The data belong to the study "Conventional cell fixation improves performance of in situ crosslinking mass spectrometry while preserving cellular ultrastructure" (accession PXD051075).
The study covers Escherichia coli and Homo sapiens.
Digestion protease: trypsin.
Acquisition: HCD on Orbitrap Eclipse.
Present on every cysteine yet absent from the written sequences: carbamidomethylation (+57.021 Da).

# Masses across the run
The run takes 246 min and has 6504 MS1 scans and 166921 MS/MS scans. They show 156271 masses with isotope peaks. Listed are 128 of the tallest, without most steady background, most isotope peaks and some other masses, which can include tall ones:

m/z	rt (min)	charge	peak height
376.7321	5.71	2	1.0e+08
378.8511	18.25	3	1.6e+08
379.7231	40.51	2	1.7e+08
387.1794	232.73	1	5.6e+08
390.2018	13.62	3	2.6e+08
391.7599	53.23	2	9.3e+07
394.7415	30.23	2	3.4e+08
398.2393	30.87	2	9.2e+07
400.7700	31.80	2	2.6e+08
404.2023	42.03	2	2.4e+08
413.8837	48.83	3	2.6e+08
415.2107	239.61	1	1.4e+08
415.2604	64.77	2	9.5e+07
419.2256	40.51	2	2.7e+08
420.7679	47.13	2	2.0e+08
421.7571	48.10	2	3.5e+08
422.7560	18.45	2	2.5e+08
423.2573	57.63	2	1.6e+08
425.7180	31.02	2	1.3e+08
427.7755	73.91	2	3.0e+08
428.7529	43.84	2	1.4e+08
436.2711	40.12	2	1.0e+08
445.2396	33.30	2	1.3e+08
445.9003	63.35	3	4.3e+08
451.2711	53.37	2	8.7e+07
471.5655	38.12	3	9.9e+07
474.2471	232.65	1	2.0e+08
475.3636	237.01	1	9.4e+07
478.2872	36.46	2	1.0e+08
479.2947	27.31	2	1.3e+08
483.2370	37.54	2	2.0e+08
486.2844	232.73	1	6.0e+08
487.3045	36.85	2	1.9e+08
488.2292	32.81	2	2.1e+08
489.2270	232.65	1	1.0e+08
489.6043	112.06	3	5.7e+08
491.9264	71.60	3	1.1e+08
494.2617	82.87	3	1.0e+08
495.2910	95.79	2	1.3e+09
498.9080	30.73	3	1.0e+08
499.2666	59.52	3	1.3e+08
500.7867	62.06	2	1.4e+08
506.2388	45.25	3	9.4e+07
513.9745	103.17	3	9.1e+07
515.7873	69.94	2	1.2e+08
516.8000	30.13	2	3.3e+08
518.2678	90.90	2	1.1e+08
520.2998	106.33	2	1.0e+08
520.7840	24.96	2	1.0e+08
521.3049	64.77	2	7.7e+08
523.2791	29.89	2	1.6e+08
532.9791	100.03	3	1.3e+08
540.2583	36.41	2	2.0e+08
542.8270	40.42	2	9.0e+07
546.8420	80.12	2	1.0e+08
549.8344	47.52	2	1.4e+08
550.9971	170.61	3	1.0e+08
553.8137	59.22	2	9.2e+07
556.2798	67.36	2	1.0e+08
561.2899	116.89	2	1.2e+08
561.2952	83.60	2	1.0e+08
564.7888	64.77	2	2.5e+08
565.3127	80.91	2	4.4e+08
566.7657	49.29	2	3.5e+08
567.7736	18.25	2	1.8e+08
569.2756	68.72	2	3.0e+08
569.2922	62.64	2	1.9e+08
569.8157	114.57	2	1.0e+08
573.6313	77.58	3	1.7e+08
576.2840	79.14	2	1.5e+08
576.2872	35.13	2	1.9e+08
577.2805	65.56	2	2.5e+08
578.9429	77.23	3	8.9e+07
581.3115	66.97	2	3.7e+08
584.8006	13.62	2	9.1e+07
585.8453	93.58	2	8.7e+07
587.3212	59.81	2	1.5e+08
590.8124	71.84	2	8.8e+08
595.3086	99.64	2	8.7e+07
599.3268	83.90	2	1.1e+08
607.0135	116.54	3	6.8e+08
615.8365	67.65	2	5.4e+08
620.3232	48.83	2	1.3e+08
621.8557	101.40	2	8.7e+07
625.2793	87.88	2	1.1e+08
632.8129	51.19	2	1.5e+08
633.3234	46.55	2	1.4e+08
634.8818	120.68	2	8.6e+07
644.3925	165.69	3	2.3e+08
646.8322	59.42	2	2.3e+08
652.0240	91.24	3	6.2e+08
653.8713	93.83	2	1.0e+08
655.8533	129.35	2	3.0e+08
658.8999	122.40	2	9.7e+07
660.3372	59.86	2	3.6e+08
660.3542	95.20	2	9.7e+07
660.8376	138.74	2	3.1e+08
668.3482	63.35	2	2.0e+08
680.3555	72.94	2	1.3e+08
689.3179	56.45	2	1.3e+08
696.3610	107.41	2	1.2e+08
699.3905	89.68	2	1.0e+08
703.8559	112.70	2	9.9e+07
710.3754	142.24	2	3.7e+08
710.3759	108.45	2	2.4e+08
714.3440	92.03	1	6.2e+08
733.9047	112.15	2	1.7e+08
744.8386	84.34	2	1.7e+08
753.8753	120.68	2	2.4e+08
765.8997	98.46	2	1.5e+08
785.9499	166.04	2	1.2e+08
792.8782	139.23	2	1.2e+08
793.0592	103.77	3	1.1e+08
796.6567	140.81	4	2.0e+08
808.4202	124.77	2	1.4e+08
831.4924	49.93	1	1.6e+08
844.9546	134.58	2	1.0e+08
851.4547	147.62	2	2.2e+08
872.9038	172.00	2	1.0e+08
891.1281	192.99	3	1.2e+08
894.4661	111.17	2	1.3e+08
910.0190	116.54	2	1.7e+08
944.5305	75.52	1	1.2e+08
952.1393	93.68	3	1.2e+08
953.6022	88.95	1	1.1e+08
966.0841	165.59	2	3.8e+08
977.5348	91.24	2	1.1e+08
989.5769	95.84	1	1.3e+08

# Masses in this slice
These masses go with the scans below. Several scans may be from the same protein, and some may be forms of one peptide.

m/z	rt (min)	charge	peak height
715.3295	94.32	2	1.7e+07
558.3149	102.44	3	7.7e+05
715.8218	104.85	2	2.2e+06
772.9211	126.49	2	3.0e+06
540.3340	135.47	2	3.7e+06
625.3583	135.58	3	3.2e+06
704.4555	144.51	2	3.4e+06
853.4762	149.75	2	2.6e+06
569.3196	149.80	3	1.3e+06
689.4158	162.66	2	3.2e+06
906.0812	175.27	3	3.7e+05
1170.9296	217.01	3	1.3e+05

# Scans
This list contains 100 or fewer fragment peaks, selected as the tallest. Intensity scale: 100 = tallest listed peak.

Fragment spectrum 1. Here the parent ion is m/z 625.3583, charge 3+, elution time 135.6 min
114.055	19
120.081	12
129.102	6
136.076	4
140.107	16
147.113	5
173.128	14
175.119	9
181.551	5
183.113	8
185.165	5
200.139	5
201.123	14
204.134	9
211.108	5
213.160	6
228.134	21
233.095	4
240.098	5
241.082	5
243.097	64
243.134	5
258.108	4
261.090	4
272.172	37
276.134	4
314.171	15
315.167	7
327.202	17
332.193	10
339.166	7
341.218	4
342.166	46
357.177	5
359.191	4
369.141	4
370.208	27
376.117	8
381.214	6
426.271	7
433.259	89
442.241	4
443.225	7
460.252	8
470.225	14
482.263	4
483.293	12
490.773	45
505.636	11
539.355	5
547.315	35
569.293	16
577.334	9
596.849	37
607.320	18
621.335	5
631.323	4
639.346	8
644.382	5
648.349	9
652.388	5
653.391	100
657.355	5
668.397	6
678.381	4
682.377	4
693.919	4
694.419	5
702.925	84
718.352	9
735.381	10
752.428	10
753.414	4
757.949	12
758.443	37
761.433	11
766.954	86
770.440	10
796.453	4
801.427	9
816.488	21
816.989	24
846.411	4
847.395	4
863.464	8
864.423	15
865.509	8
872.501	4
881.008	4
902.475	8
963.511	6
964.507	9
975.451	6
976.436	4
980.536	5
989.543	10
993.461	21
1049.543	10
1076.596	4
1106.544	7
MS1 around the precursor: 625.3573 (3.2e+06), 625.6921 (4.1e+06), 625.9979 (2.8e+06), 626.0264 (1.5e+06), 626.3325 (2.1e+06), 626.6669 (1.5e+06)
Peptide call: (+42.01)-AEVQVLVLDGRGHLLGR - firm, 99%
Marked peaks: 114.055 is b1, 175.119 is y1, 185.165 is int VL-CO, 200.139 is int VQ-CO, 213.160 is int VL, 228.134 is int VQ, 243.097 is b2, 314.171 is a3, 327.202 is int VQV, 339.166 is int EVQ-H2O, 341.218 is int QVL, 342.166 is b3, 357.177 is int EVQ, 433.259 is y8^2+, 442.241 is int LDGR, 470.225 is b4, 482.263 is y9-NH3^2+, 490.773 is y9^2+, 547.315 is y10^2+, 569.293 is b5, 596.849 is y11^2+, 644.382 is y12-H2O^2+, 652.388 is y6, 653.391 is y12^2+, 682.377 is b6, 693.919 is y13-H2O^2+, 694.419 is y13-H2O^2+ isotope, 702.925 is y13^2+, 757.949 is y14-H2O^2+, 758.443 is y14-NH3^2+, 766.954 is y14^2+, 816.488 is y15^2+, 816.989 is y15^2+ isotope, 865.509 is y8, 872.501 is y16-NH3^2+, 881.008 is y16^2+, 963.511 is y9-NH3, 980.536 is y9, 1049.543 is b10-NH3, 1076.596 is y10-NH3

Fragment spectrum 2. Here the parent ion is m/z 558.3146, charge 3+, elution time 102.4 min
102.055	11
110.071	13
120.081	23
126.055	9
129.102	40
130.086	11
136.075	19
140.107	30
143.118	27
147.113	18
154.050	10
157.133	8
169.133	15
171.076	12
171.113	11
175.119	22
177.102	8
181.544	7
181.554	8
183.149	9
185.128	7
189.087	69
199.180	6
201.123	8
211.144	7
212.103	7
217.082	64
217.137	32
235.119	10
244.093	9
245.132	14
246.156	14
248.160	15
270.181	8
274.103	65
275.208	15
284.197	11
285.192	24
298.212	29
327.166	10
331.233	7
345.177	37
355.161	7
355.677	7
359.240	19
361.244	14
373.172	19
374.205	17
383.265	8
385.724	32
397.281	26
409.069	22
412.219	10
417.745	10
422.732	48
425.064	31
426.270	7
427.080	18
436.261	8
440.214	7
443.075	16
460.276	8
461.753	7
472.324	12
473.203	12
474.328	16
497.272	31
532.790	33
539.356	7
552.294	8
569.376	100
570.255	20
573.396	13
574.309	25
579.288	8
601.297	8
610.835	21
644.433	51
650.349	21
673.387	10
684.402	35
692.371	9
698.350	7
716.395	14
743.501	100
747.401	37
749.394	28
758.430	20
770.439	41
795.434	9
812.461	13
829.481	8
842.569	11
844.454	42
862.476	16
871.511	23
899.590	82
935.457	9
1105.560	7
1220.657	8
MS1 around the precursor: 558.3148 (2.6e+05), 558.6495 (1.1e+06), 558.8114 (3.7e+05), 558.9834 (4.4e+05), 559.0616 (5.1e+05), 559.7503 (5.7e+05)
Peptide call: LK(+56.03)VFDGIPPPYDKK - good, 85%
Marked peaks: 120.081 is Imm-F, 129.102 is y1-H2O, 130.086 is y1-NH3, 136.075 is Imm-Y, 147.113 is y1, 275.208 is y2, 298.212 is b2, 374.205 is y6^2+, 397.281 is b3, 422.732 is y7^2+, 650.349 is y5, 716.395 is b6, 747.401 is y6, 812.461 is b7-NH3, 829.481 is b7, 844.454 is y7

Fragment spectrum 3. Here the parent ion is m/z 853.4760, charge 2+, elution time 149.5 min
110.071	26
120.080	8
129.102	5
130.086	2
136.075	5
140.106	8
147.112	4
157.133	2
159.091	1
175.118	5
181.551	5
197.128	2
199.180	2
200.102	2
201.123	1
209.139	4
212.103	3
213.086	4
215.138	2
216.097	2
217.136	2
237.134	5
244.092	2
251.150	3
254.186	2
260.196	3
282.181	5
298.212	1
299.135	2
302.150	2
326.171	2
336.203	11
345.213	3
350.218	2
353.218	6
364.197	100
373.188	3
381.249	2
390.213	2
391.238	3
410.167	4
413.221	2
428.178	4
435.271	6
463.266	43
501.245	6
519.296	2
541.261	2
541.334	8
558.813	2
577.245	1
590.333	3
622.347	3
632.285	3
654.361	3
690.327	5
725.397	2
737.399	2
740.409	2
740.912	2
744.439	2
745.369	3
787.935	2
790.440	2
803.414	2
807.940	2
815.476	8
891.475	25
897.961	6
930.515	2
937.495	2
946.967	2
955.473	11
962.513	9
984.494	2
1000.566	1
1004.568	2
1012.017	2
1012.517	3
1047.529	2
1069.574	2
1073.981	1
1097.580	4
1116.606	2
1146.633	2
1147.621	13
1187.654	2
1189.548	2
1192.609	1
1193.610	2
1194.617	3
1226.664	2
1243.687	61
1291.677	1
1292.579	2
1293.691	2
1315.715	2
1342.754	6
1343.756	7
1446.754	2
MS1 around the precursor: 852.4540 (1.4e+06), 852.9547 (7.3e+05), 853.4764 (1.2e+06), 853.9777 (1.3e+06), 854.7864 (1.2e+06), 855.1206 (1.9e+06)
Peptide call: LQKRMSFALENQLK - good, 85%
Marked peaks: 120.080 is Imm-F, 129.102 is y1-H2O, 130.086 is y1-NH3, 147.112 is y1, 260.196 is y2, 353.218 is b3-NH3, 744.439 is y6, 787.935 is y13-H2O^2+, 815.476 is y7, 891.475 is b7, 962.513 is b8, 1446.754 is b12

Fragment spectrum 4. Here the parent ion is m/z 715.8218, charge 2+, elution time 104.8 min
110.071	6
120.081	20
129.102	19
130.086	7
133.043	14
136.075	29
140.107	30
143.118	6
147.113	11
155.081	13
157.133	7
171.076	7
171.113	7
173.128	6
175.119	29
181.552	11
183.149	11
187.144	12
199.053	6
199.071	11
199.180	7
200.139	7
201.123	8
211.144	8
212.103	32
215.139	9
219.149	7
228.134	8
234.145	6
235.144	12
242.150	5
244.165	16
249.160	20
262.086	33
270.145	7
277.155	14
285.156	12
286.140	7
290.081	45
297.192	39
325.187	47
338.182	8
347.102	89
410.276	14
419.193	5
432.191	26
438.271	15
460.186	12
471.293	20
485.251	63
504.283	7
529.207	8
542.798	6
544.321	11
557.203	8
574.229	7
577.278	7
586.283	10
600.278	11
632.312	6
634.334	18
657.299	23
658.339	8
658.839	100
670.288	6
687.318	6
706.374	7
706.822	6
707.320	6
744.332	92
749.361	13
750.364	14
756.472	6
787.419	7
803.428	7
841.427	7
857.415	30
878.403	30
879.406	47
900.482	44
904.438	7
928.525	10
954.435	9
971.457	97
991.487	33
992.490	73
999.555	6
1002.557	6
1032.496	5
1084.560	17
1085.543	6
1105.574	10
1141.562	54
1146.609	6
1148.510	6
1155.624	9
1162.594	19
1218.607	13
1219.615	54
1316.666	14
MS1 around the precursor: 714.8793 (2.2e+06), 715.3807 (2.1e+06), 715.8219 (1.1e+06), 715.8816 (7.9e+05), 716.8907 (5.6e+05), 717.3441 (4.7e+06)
Peptide call: CEGINISGN(+0.98)FYR - firm, 99%
Marked peaks: 120.081 is Imm-F, 133.043 is a1, 136.075 is Imm-Y, 175.119 is y1, 262.086 is a2, 285.156 is int GIN, 290.081 is b2, 338.182 is y2, 347.102 is b3, 432.191 is a4, 460.186 is b4, 485.251 is y3, 557.203 is b5-NH3, 574.229 is b5, 600.278 is y4, 657.299 is y5, 670.288 is b6-NH3, 687.318 is b6, 706.822 is parent-H2O^2+, 707.320 is parent-H2O^2+ isotope, 744.332 is y6, 857.415 is y7, 954.435 is y8-NH3, 971.457 is y8, 1141.562 is y10

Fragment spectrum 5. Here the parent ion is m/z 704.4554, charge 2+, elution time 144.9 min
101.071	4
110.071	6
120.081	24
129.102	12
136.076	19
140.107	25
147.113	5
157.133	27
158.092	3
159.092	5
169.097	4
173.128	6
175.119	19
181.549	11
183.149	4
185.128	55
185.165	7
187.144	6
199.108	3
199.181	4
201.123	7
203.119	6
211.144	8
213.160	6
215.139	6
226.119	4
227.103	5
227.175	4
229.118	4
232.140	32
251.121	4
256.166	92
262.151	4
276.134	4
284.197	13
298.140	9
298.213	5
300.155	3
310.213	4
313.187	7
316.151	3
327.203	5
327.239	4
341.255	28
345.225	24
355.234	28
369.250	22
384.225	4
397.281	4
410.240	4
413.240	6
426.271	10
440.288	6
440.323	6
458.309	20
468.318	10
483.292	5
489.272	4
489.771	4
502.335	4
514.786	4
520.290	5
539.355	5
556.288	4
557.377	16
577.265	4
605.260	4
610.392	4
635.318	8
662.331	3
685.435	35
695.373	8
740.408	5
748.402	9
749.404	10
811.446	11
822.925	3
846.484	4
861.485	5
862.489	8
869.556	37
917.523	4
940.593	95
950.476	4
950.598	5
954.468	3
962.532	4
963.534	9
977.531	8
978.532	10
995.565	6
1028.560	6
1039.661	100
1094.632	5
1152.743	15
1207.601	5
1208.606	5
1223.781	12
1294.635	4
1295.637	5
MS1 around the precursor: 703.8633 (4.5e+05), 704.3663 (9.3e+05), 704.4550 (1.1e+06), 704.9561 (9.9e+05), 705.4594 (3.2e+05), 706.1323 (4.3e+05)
Peptide call: LAAIVAK(+56.03)QVLLGR - good, 90%
Marked peaks: 101.071 is Imm-Q, 157.133 is a2, 158.092 is y1-NH3, 175.119 is y1, 185.128 is b2, 185.165 is int IV-CO, 199.181 is int LL-CO, 213.160 is int IV, 227.175 is int LL, 232.140 is y2, 256.166 is b3, 284.197 is int AIV, 313.187 is int K(+56.03)Q, 341.255 is a4, 345.225 is y3, 355.234 is int VAK(+56.03), 369.250 is b4, 384.225 is int AK(+56.03)Q, 426.271 is b8^2+, 440.323 is a5, 458.309 is y4, 468.318 is b5, 483.292 is int VAK(+56.03)Q, 539.355 is b6, 557.377 is y5, 685.435 is y6, 869.556 is y7, 940.593 is y8, 950.598 is b9, 1039.661 is y9, 1152.743 is y10, 1223.781 is y11

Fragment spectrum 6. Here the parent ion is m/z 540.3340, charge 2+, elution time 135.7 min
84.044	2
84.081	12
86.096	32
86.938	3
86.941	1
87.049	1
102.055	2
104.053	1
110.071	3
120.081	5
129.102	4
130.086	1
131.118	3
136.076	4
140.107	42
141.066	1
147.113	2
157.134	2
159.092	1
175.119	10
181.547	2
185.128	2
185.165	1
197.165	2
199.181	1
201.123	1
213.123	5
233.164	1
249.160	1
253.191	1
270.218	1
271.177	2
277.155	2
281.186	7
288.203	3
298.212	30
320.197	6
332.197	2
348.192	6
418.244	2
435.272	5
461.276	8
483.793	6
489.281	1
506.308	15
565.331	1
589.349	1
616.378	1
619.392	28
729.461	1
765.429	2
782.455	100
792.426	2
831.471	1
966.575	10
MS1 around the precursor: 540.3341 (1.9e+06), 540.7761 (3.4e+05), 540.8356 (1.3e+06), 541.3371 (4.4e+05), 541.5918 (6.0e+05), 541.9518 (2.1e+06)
Peptide call: LK(+56.03)YLAFLR - good, 90%
Marked peaks: 86.096 is Imm-L/I, 120.081 is Imm-F, 136.076 is Imm-Y, 157.134 is int LA-CO, 175.119 is y1, 185.128 is int LA, 249.160 is int YL-CO, 270.218 is a2, 271.177 is y2-NH3, 277.155 is int YL, 281.186 is b2-NH3, 288.203 is y2, 298.212 is b2, 320.197 is int K(+56.03)Y-CO, 332.197 is int LAF, 348.192 is int K(+56.03)Y, 418.244 is y3-NH3, 435.272 is y3, 461.276 is b3, 483.793 is y7^2+, 489.281 is y4-NH3, 506.308 is y4, 619.392 is y5, 765.429 is y6-NH3, 782.455 is y6, 966.575 is y7

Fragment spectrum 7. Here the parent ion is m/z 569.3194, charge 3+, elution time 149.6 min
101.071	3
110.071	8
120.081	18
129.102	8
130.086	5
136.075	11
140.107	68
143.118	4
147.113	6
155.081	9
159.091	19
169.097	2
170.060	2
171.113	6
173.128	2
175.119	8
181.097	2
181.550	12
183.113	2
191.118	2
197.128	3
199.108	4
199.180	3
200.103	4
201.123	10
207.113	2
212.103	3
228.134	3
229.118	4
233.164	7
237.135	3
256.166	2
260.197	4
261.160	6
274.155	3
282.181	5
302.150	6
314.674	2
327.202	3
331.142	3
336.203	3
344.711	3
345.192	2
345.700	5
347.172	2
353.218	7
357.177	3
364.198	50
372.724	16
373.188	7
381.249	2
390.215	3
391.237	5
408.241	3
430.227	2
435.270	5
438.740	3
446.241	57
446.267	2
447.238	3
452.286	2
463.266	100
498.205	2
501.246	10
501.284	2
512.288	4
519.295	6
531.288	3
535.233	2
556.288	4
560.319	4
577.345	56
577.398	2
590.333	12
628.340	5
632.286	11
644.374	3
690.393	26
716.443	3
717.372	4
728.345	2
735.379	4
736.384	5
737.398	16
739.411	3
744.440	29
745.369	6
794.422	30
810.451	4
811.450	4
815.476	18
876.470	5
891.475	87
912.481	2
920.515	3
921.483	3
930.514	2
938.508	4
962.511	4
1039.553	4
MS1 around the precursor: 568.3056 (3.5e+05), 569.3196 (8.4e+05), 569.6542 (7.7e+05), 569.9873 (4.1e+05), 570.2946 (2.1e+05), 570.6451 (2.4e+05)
Peptide call: LQKRMSFALENQLK - tentative, 40%
Marked peaks: 101.071 is Imm-Q, 120.081 is Imm-F, 129.102 is y1-H2O, 130.086 is y1-NH3, 147.113 is y1, 260.197 is y2, 353.218 is b3-NH3, 357.177 is int LEN, 364.198 is b6-NH3^2+, 372.724 is y6^2+, 408.241 is y7^2+, 446.241 is b7^2+, 744.440 is y6, 815.476 is y7, 891.475 is b7, 962.511 is b8

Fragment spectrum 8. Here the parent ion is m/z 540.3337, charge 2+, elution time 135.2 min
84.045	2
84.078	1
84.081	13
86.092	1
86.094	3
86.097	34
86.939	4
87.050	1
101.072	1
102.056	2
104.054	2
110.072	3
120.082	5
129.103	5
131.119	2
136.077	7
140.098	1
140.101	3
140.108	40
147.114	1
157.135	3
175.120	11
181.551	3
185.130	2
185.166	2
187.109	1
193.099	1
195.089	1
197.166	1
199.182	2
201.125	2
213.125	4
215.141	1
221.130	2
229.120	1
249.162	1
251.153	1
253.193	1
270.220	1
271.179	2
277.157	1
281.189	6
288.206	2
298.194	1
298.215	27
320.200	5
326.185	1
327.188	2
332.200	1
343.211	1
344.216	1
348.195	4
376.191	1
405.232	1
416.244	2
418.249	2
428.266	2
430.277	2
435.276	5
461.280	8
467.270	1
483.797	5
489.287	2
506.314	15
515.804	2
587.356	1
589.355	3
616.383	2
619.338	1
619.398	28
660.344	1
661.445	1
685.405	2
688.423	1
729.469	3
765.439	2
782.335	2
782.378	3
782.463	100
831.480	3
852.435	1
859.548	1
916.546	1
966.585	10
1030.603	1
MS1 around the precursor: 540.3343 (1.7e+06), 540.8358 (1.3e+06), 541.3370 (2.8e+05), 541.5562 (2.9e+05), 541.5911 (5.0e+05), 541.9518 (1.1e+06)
The same precursor as scan 6. The peaks in common include scan 6's y1, y2, y3, y4, y5, y6, y7 and y7^2+.
Peptide call: LK(+56.03)YLAFLR - good, 90%
Marked peaks: 86.097 is Imm-L/I, 120.082 is Imm-F, 136.077 is Imm-Y, 157.135 is int LA-CO, 175.120 is y1, 185.130 is int LA, 249.162 is int YL-CO, 270.220 is a2, 271.179 is y2-NH3, 277.157 is int YL, 281.189 is b2-NH3, 288.206 is y2, 298.215 is b2, 320.200 is int K(+56.03)Y-CO, 332.200 is int LAF, 348.195 is int K(+56.03)Y, 418.249 is y3-NH3, 435.276 is y3, 461.280 is b3, 483.797 is y7^2+, 489.287 is y4-NH3, 506.314 is y4, 619.398 is y5, 765.439 is y6-NH3, 782.463 is y6, 966.585 is y7

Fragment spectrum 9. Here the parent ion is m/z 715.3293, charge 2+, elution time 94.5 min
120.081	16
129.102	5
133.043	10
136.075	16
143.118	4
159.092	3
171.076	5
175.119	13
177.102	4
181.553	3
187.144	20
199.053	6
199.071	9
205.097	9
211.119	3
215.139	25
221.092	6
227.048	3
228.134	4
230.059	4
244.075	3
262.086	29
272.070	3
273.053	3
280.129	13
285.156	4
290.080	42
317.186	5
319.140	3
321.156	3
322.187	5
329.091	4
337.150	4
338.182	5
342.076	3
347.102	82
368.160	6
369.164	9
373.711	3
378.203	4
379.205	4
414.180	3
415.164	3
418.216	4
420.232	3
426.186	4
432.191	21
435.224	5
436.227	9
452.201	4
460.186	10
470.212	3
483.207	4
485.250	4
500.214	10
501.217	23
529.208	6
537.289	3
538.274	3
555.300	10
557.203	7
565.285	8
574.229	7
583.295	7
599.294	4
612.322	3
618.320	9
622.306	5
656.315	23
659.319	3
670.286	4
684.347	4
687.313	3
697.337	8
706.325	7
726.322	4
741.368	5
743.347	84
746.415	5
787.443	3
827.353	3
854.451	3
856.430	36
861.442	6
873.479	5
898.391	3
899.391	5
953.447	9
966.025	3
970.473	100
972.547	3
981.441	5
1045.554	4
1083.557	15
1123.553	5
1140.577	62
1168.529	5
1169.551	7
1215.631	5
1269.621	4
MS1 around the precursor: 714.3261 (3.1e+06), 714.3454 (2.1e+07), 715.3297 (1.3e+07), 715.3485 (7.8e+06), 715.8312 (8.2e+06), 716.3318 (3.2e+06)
Relative to scan 4, the neutral mass is about 0.99 Da lighter. Shared peaks include that scan's b2, b3, b4, b5, b6, y1, y2 and y3. Moved by the same mass: that scan's y4 to 599.294, y5 to 656.315, y6 to 743.347, y7 to 856.430, y8 to 970.473.
Peptide call: CEGINISGNFYR - firm, 99%
Marked peaks: 120.081 is Imm-F, 133.043 is a1, 136.075 is Imm-Y, 175.119 is y1, 228.134 is int IN, 262.086 is a2, 272.070 is b2-H2O, 285.156 is int GIN, 290.080 is b2, 319.140 is int GNF, 321.156 is y2-NH3, 329.091 is b3-H2O, 338.182 is y2, 347.102 is b3, 432.191 is a4, 460.186 is b4, 485.250 is y3, 557.203 is b5-NH3, 574.229 is b5, 599.294 is y4, 656.315 is y5, 659.319 is a6, 670.286 is b6-NH3, 687.313 is b6, 706.325 is parent-H2O^2+, 726.322 is y6-NH3, 743.347 is y6, 856.430 is y7, 953.447 is y8-NH3, 970.473 is y8, 1083.557 is y9, 1123.553 is y10-NH3, 1140.577 is y10, 1269.621 is y11
Apparently also in the isolation window: ARPFPDGLAEDIDKGEVSAR/3 at m/z 715.03, with 618.320 is y6, 684.347 is b6, 741.368 is b7, 746.415 is y7, 854.451 is b8, 861.442 is y8, 1169.551 is b11

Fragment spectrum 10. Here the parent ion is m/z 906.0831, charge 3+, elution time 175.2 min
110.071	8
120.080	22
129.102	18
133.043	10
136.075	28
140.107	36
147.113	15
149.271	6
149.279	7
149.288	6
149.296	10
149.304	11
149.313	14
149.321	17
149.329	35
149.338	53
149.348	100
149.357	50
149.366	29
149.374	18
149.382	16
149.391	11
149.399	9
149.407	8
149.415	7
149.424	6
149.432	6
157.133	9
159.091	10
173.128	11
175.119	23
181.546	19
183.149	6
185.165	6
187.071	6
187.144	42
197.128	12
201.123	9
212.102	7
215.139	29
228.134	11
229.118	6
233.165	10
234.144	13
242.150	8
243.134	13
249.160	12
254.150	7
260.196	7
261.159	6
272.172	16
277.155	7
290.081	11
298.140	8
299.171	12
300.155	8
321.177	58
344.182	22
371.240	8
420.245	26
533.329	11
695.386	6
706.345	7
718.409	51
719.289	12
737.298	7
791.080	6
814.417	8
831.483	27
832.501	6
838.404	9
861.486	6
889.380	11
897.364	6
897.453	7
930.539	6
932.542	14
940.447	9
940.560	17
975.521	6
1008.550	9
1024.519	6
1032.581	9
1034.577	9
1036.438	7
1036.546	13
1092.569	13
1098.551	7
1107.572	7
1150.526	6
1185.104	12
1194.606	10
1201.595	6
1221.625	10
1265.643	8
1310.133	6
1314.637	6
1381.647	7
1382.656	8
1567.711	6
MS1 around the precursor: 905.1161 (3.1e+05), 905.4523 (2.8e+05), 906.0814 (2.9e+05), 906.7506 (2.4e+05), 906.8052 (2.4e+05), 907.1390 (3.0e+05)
Peptide call: TIELSDDDFLGECECTLGQIVSSK - firm, 99%
Marked peaks: 120.080 is Imm-F, 129.102 is y1-H2O, 133.043 is Imm-C(cam), 147.113 is y1, 187.144 is a2, 197.128 is b2-H2O, 215.139 is b2, 234.144 is y2, 299.171 is int LGQ, 300.155 is int LGE, 321.177 is y3, 344.182 is b3, 420.245 is y4, 533.329 is y5, 718.409 is y7, 889.380 is b8, 932.542 is y9, 1036.438 is b9, 1092.569 is y10, 1221.625 is y11, 1381.647 is y12, 1382.656 is y12 isotope, 1567.711 is y14

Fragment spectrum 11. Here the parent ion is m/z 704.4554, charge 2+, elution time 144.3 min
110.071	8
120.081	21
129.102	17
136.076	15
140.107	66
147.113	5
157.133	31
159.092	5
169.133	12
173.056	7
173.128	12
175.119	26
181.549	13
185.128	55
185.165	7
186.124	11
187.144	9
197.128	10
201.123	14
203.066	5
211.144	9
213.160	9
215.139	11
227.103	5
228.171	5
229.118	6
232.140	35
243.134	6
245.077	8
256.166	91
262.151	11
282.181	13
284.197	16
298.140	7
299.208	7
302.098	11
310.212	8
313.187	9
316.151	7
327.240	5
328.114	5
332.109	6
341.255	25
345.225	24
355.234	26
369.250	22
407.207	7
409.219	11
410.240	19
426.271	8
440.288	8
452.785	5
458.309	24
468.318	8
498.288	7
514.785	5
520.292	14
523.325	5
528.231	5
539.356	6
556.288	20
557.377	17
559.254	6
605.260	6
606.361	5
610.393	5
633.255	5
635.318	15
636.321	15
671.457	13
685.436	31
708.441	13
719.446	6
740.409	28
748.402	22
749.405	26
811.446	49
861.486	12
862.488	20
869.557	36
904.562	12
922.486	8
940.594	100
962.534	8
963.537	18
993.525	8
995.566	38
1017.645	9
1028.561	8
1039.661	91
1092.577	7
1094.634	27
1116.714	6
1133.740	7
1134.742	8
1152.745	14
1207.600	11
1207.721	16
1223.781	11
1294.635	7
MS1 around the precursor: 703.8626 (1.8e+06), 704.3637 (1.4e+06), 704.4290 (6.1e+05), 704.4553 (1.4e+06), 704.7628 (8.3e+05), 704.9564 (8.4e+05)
Same precursor as scan 5. The peaks in common include scan 5's y4, y5, y6, y7, y8, y9, y10 and y11.
Peptide call: LAAIVAK(+56.03)QVLLGR - good, 90%
Marked peaks: 157.133 is a2, 175.119 is y1, 185.128 is b2, 228.171 is a3, 232.140 is y2, 256.166 is b3, 284.197 is int AIV, 341.255 is a4, 345.225 is y3, 355.234 is int VAK(+56.03), 369.250 is b4, 426.271 is b8^2+, 458.309 is y4, 468.318 is b5, 539.356 is b6, 557.377 is y5, 685.436 is y6, 869.557 is y7, 940.594 is y8, 1039.661 is y9, 1152.745 is y10, 1223.781 is y11

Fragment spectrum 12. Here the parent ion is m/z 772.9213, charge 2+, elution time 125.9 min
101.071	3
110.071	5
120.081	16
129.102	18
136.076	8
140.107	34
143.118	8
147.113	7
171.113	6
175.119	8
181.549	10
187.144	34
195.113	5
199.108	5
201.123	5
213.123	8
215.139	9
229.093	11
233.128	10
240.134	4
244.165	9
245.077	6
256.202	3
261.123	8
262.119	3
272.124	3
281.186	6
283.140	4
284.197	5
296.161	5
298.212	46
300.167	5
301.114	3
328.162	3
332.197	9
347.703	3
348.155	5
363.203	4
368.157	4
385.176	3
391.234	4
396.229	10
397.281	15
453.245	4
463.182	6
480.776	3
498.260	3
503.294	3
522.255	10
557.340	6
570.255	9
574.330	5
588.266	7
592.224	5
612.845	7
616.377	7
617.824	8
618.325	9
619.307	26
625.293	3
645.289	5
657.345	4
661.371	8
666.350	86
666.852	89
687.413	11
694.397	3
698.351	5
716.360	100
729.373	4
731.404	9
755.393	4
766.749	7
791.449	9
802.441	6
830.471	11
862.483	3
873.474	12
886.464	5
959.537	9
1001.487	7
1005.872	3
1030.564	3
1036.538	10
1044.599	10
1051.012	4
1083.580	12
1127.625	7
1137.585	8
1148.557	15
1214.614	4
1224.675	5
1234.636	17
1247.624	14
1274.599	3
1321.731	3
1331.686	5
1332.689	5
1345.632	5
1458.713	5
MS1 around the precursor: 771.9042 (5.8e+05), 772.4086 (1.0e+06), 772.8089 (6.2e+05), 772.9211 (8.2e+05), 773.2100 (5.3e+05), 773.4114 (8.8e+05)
Against scan 2, this peptide measures about 128.09 Da lighter. Recurring here: that scan's b2, b3 and y1. Moved by the same mass: that scan's y5 to 522.255 (y4 here), y6 to 619.307 (y5 here), y7 to 716.360 (y6 here).
Peptide call: LK(+56.03)VFDGIPPPYDK - good, 90%
Marked peaks: 120.081 is Imm-F, 129.102 is y1-H2O, 136.076 is Imm-Y, 147.113 is y1, 281.186 is b2-NH3, 298.212 is b2, 397.281 is b3, 503.294 is b9-H2O^2+, 522.255 is y4, 570.255 is int PPPYD, 619.307 is y5, 698.351 is y6-H2O, 716.360 is y6, 886.464 is y8, 1001.487 is y9, 1148.557 is y10, 1247.624 is y11

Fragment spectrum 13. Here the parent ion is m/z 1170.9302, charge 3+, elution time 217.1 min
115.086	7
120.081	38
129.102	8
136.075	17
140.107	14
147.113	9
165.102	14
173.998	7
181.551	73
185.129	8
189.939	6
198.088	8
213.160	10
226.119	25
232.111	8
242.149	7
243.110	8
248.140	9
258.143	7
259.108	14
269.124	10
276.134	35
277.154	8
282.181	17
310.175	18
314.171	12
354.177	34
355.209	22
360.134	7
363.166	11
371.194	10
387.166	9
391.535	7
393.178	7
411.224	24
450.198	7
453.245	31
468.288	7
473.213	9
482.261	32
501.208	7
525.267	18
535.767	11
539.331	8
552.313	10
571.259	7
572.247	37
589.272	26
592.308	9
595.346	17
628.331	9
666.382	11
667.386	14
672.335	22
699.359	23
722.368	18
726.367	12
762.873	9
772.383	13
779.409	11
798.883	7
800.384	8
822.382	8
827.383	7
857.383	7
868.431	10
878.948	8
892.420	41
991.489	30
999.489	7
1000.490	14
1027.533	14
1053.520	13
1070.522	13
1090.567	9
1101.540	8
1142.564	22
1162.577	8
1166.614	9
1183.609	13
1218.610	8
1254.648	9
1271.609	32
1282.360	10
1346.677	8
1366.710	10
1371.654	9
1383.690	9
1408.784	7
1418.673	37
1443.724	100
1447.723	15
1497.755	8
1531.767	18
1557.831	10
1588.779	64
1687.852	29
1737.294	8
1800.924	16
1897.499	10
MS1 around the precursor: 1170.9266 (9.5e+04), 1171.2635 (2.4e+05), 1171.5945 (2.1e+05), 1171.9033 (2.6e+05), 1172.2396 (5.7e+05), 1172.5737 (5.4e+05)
Peptide call: QFQNAPK(+56.03)EALAQCVLAEIPQQVVGYFNTYK - good, 85%
Marked peaks: 120.081 is Imm-F, 129.102 is y1-H2O, 136.075 is Imm-Y, 147.113 is y1, 248.140 is a2, 259.108 is b2-NH3, 276.134 is b2, 310.175 is y2, 314.171 is int EAL, 354.177 is int PQQ, 360.134 is int AQC, 363.166 is int FNT, 387.166 is b3-NH3, 411.224 is y3, 453.245 is int PQQV, 482.261 is int APK(+56.03)E, 501.208 is b4-NH3, 525.267 is y4, 535.767 is b9^2+, 552.313 is int PQQVV, 571.259 is b5-H2O, 572.247 is b5-NH3, 589.272 is b5, 592.308 is b10^2+, 595.346 is int PK(+56.03)EAL, 666.382 is int PK(+56.03)EALA, 672.335 is y5, 722.368 is y12^2+, 762.873 is b13-H2O^2+, 878.948 is y15^2+, 892.420 is y7, 991.489 is y8, 999.489 is b8, 1070.522 is b9, 1183.609 is b10, 1218.610 is y10, 1254.648 is b11, 1346.677 is y11, 1443.724 is y12

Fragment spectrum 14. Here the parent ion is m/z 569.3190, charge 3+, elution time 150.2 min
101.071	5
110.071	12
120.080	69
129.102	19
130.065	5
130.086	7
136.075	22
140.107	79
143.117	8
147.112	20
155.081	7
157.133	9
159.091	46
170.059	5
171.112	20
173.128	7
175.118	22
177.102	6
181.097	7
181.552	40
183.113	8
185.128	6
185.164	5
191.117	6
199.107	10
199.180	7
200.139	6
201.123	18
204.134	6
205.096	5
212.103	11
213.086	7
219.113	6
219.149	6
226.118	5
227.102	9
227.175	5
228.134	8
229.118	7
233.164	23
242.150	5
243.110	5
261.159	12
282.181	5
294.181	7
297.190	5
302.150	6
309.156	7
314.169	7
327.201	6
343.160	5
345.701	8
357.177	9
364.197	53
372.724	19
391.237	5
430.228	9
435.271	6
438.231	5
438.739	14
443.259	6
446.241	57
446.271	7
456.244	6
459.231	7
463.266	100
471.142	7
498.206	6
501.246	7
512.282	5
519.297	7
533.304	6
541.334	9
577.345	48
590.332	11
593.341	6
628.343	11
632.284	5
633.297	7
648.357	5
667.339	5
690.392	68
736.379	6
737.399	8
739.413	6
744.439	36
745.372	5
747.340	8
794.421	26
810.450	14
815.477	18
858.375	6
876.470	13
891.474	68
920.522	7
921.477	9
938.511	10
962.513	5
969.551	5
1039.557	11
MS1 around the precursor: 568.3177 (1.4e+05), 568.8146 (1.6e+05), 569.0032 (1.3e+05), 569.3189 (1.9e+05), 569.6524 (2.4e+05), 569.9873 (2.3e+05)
Same neutral mass as scan 3, at another charge. Shared peaks include scan 3's b7, b8, y1, y6 and y7.
Peptide call: LQKRMSFALENQLK - tentative, 55%
Marked peaks: 101.071 is Imm-Q, 120.080 is Imm-F, 129.102 is y1-H2O, 130.086 is y1-NH3, 147.112 is y1, 242.150 is b2, 314.169 is int ALE, 357.177 is int LEN, 364.197 is b6-NH3^2+, 446.241 is b7^2+, 744.439 is y6, 815.477 is y7, 891.474 is b7, 962.513 is b8

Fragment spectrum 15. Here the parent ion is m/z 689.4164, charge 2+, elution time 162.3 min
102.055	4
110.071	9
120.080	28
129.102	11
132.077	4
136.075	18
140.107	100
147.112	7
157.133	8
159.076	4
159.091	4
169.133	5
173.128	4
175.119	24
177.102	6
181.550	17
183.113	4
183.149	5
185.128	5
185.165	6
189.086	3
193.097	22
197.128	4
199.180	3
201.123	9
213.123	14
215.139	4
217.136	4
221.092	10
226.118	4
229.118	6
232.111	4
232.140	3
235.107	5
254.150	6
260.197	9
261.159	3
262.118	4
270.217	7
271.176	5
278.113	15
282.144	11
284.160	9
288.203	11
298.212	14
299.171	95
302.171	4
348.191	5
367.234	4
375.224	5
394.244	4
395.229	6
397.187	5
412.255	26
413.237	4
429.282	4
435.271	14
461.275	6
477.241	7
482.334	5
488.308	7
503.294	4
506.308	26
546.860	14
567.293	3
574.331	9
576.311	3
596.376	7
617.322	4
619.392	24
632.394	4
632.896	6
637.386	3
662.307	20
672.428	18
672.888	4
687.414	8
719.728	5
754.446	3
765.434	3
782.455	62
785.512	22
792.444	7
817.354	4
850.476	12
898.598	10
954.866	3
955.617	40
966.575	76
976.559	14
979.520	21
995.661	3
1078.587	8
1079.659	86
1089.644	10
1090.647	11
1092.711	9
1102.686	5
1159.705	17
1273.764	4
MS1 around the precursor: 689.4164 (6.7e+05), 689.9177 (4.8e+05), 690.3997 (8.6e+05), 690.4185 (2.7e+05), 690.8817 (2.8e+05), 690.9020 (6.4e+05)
Against scan 6, the neutral mass is about 298.16 Da heavier. Recurring here: scan 6's y1, y2, y3, y4, y5, y6 and y7. Moved by the same mass: scan 6's b2 to 596.376 (b4 here).
Peptide call: NK(+56.03)LK(+56.03)YLAFLR - good, 90%
Marked peaks: 120.080 is Imm-F, 136.075 is Imm-Y, 157.133 is int LA-CO, 175.119 is y1, 185.128 is int LA, 261.159 is int FL, 270.217 is int K(+56.03)L-CO, 271.176 is a2, 282.144 is b2-NH3, 288.203 is y2, 298.212 is int K(+56.03)L, 299.171 is b2, 348.191 is int K(+56.03)Y, 394.244 is b3-H2O, 395.229 is b3-NH3, 412.255 is b3, 435.271 is y3, 461.275 is int LK(+56.03)Y, 482.334 is int K(+56.03)LK(+56.03), 506.308 is y4, 596.376 is b4, 619.392 is y5, 632.394 is y9^2+, 765.434 is y6-NH3, 782.455 is y6, 966.575 is y7, 1079.659 is y8

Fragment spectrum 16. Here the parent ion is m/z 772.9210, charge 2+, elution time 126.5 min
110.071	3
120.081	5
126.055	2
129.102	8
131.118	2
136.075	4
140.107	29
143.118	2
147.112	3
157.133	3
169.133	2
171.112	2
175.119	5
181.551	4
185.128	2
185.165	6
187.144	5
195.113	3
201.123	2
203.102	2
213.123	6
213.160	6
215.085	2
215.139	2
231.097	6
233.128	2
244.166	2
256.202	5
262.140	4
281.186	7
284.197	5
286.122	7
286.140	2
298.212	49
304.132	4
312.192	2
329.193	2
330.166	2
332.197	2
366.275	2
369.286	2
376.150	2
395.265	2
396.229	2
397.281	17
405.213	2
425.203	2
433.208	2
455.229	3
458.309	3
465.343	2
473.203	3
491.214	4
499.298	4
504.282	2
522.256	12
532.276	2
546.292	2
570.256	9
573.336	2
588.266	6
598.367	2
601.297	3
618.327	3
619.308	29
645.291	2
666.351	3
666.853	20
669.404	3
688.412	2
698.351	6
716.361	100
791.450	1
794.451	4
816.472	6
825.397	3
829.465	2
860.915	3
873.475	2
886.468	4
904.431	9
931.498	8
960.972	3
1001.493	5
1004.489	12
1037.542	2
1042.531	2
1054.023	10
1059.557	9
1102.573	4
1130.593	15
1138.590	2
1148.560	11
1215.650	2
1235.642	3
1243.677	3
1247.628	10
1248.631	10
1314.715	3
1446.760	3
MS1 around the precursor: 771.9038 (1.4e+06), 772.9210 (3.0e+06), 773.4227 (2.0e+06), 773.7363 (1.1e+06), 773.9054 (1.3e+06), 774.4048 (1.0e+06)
Same precursor as scan 12. Shared peaks include that scan's y1, y4, y5, y6, y8, y9, y10 and y11.
Peptide call: LK(+56.03)VFDGIPPPYDK - good, 90%
Marked peaks: 120.081 is Imm-F, 129.102 is y1-H2O, 136.075 is Imm-Y, 143.118 is int GI-CO, 147.112 is y1, 171.112 is int GI, 195.113 is int PP, 256.202 is int K(+56.03)V-CO, 262.140 is y2, 281.186 is b2-NH3, 284.197 is int K(+56.03)V, 286.140 is int DGI, 298.212 is b2, 369.286 is a3, 376.150 is int PYD, 397.281 is b3, 425.203 is y3, 433.208 is int FDGI, 455.229 is int PPPY, 473.203 is int PPYD, 522.256 is y4, 546.292 is int K(+56.03)VFD, 570.256 is int PPPYD, 601.297 is y5-H2O, 619.308 is y5, 698.351 is y6-H2O, 716.361 is y6, 886.468 is y8, 1001.493 is y9, 1148.560 is y10, 1247.628 is y11, 1248.631 is y11 isotope

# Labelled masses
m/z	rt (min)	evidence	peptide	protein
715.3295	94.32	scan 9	CEGINISGNFYR	RPL13A
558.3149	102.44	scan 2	LK(+56.03)VFDGIPPPYDKK	RPL13A (or a close relative)
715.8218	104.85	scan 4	CEGINISGN(+0.98)FYR	RPL13A
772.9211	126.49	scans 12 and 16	LK(+56.03)VFDGIPPPYDK	RPL13A (or a close relative)
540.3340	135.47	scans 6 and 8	LK(+56.03)YLAFLR	RPL13A
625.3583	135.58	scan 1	(+42.01)-AEVQVLVLDGRGHLLGR	RPL13A
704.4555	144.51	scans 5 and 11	LAAIVAK(+56.03)QVLLGR	RPL13A
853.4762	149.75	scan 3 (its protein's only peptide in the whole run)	LQKRMSFALENQLK	xseA (rests on one peptide)
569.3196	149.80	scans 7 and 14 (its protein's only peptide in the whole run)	LQKRMSFALENQLK (uncertain)	xseA, if the peptide is right (rests on one peptide)
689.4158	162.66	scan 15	NK(+56.03)LK(+56.03)YLAFLR	RPL13A
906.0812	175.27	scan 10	TIELSDDDFLGECECTLGQIVSSK	CPNE3
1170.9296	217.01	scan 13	QFQNAPK(+56.03)EALAQCVLAEIPQQVVGYFNTYK	CPNE3

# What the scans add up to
- Scans 1, 2, 4, 5, 6, 8, 9, 11, 12, 15 and 16: 7 peptides of Large ribosomal subunit protein uL13 (RPL13A, P40429). These scans cover residues 2-31, 38-59 and 102-115 of its 203 residues. 2 of the peptides could also come from a close relative.
- Scans 10 and 13: 2 peptides of Copine-3 (CPNE3, O75131). These scans cover residues 86-109 and 494-523 of its 537 residues.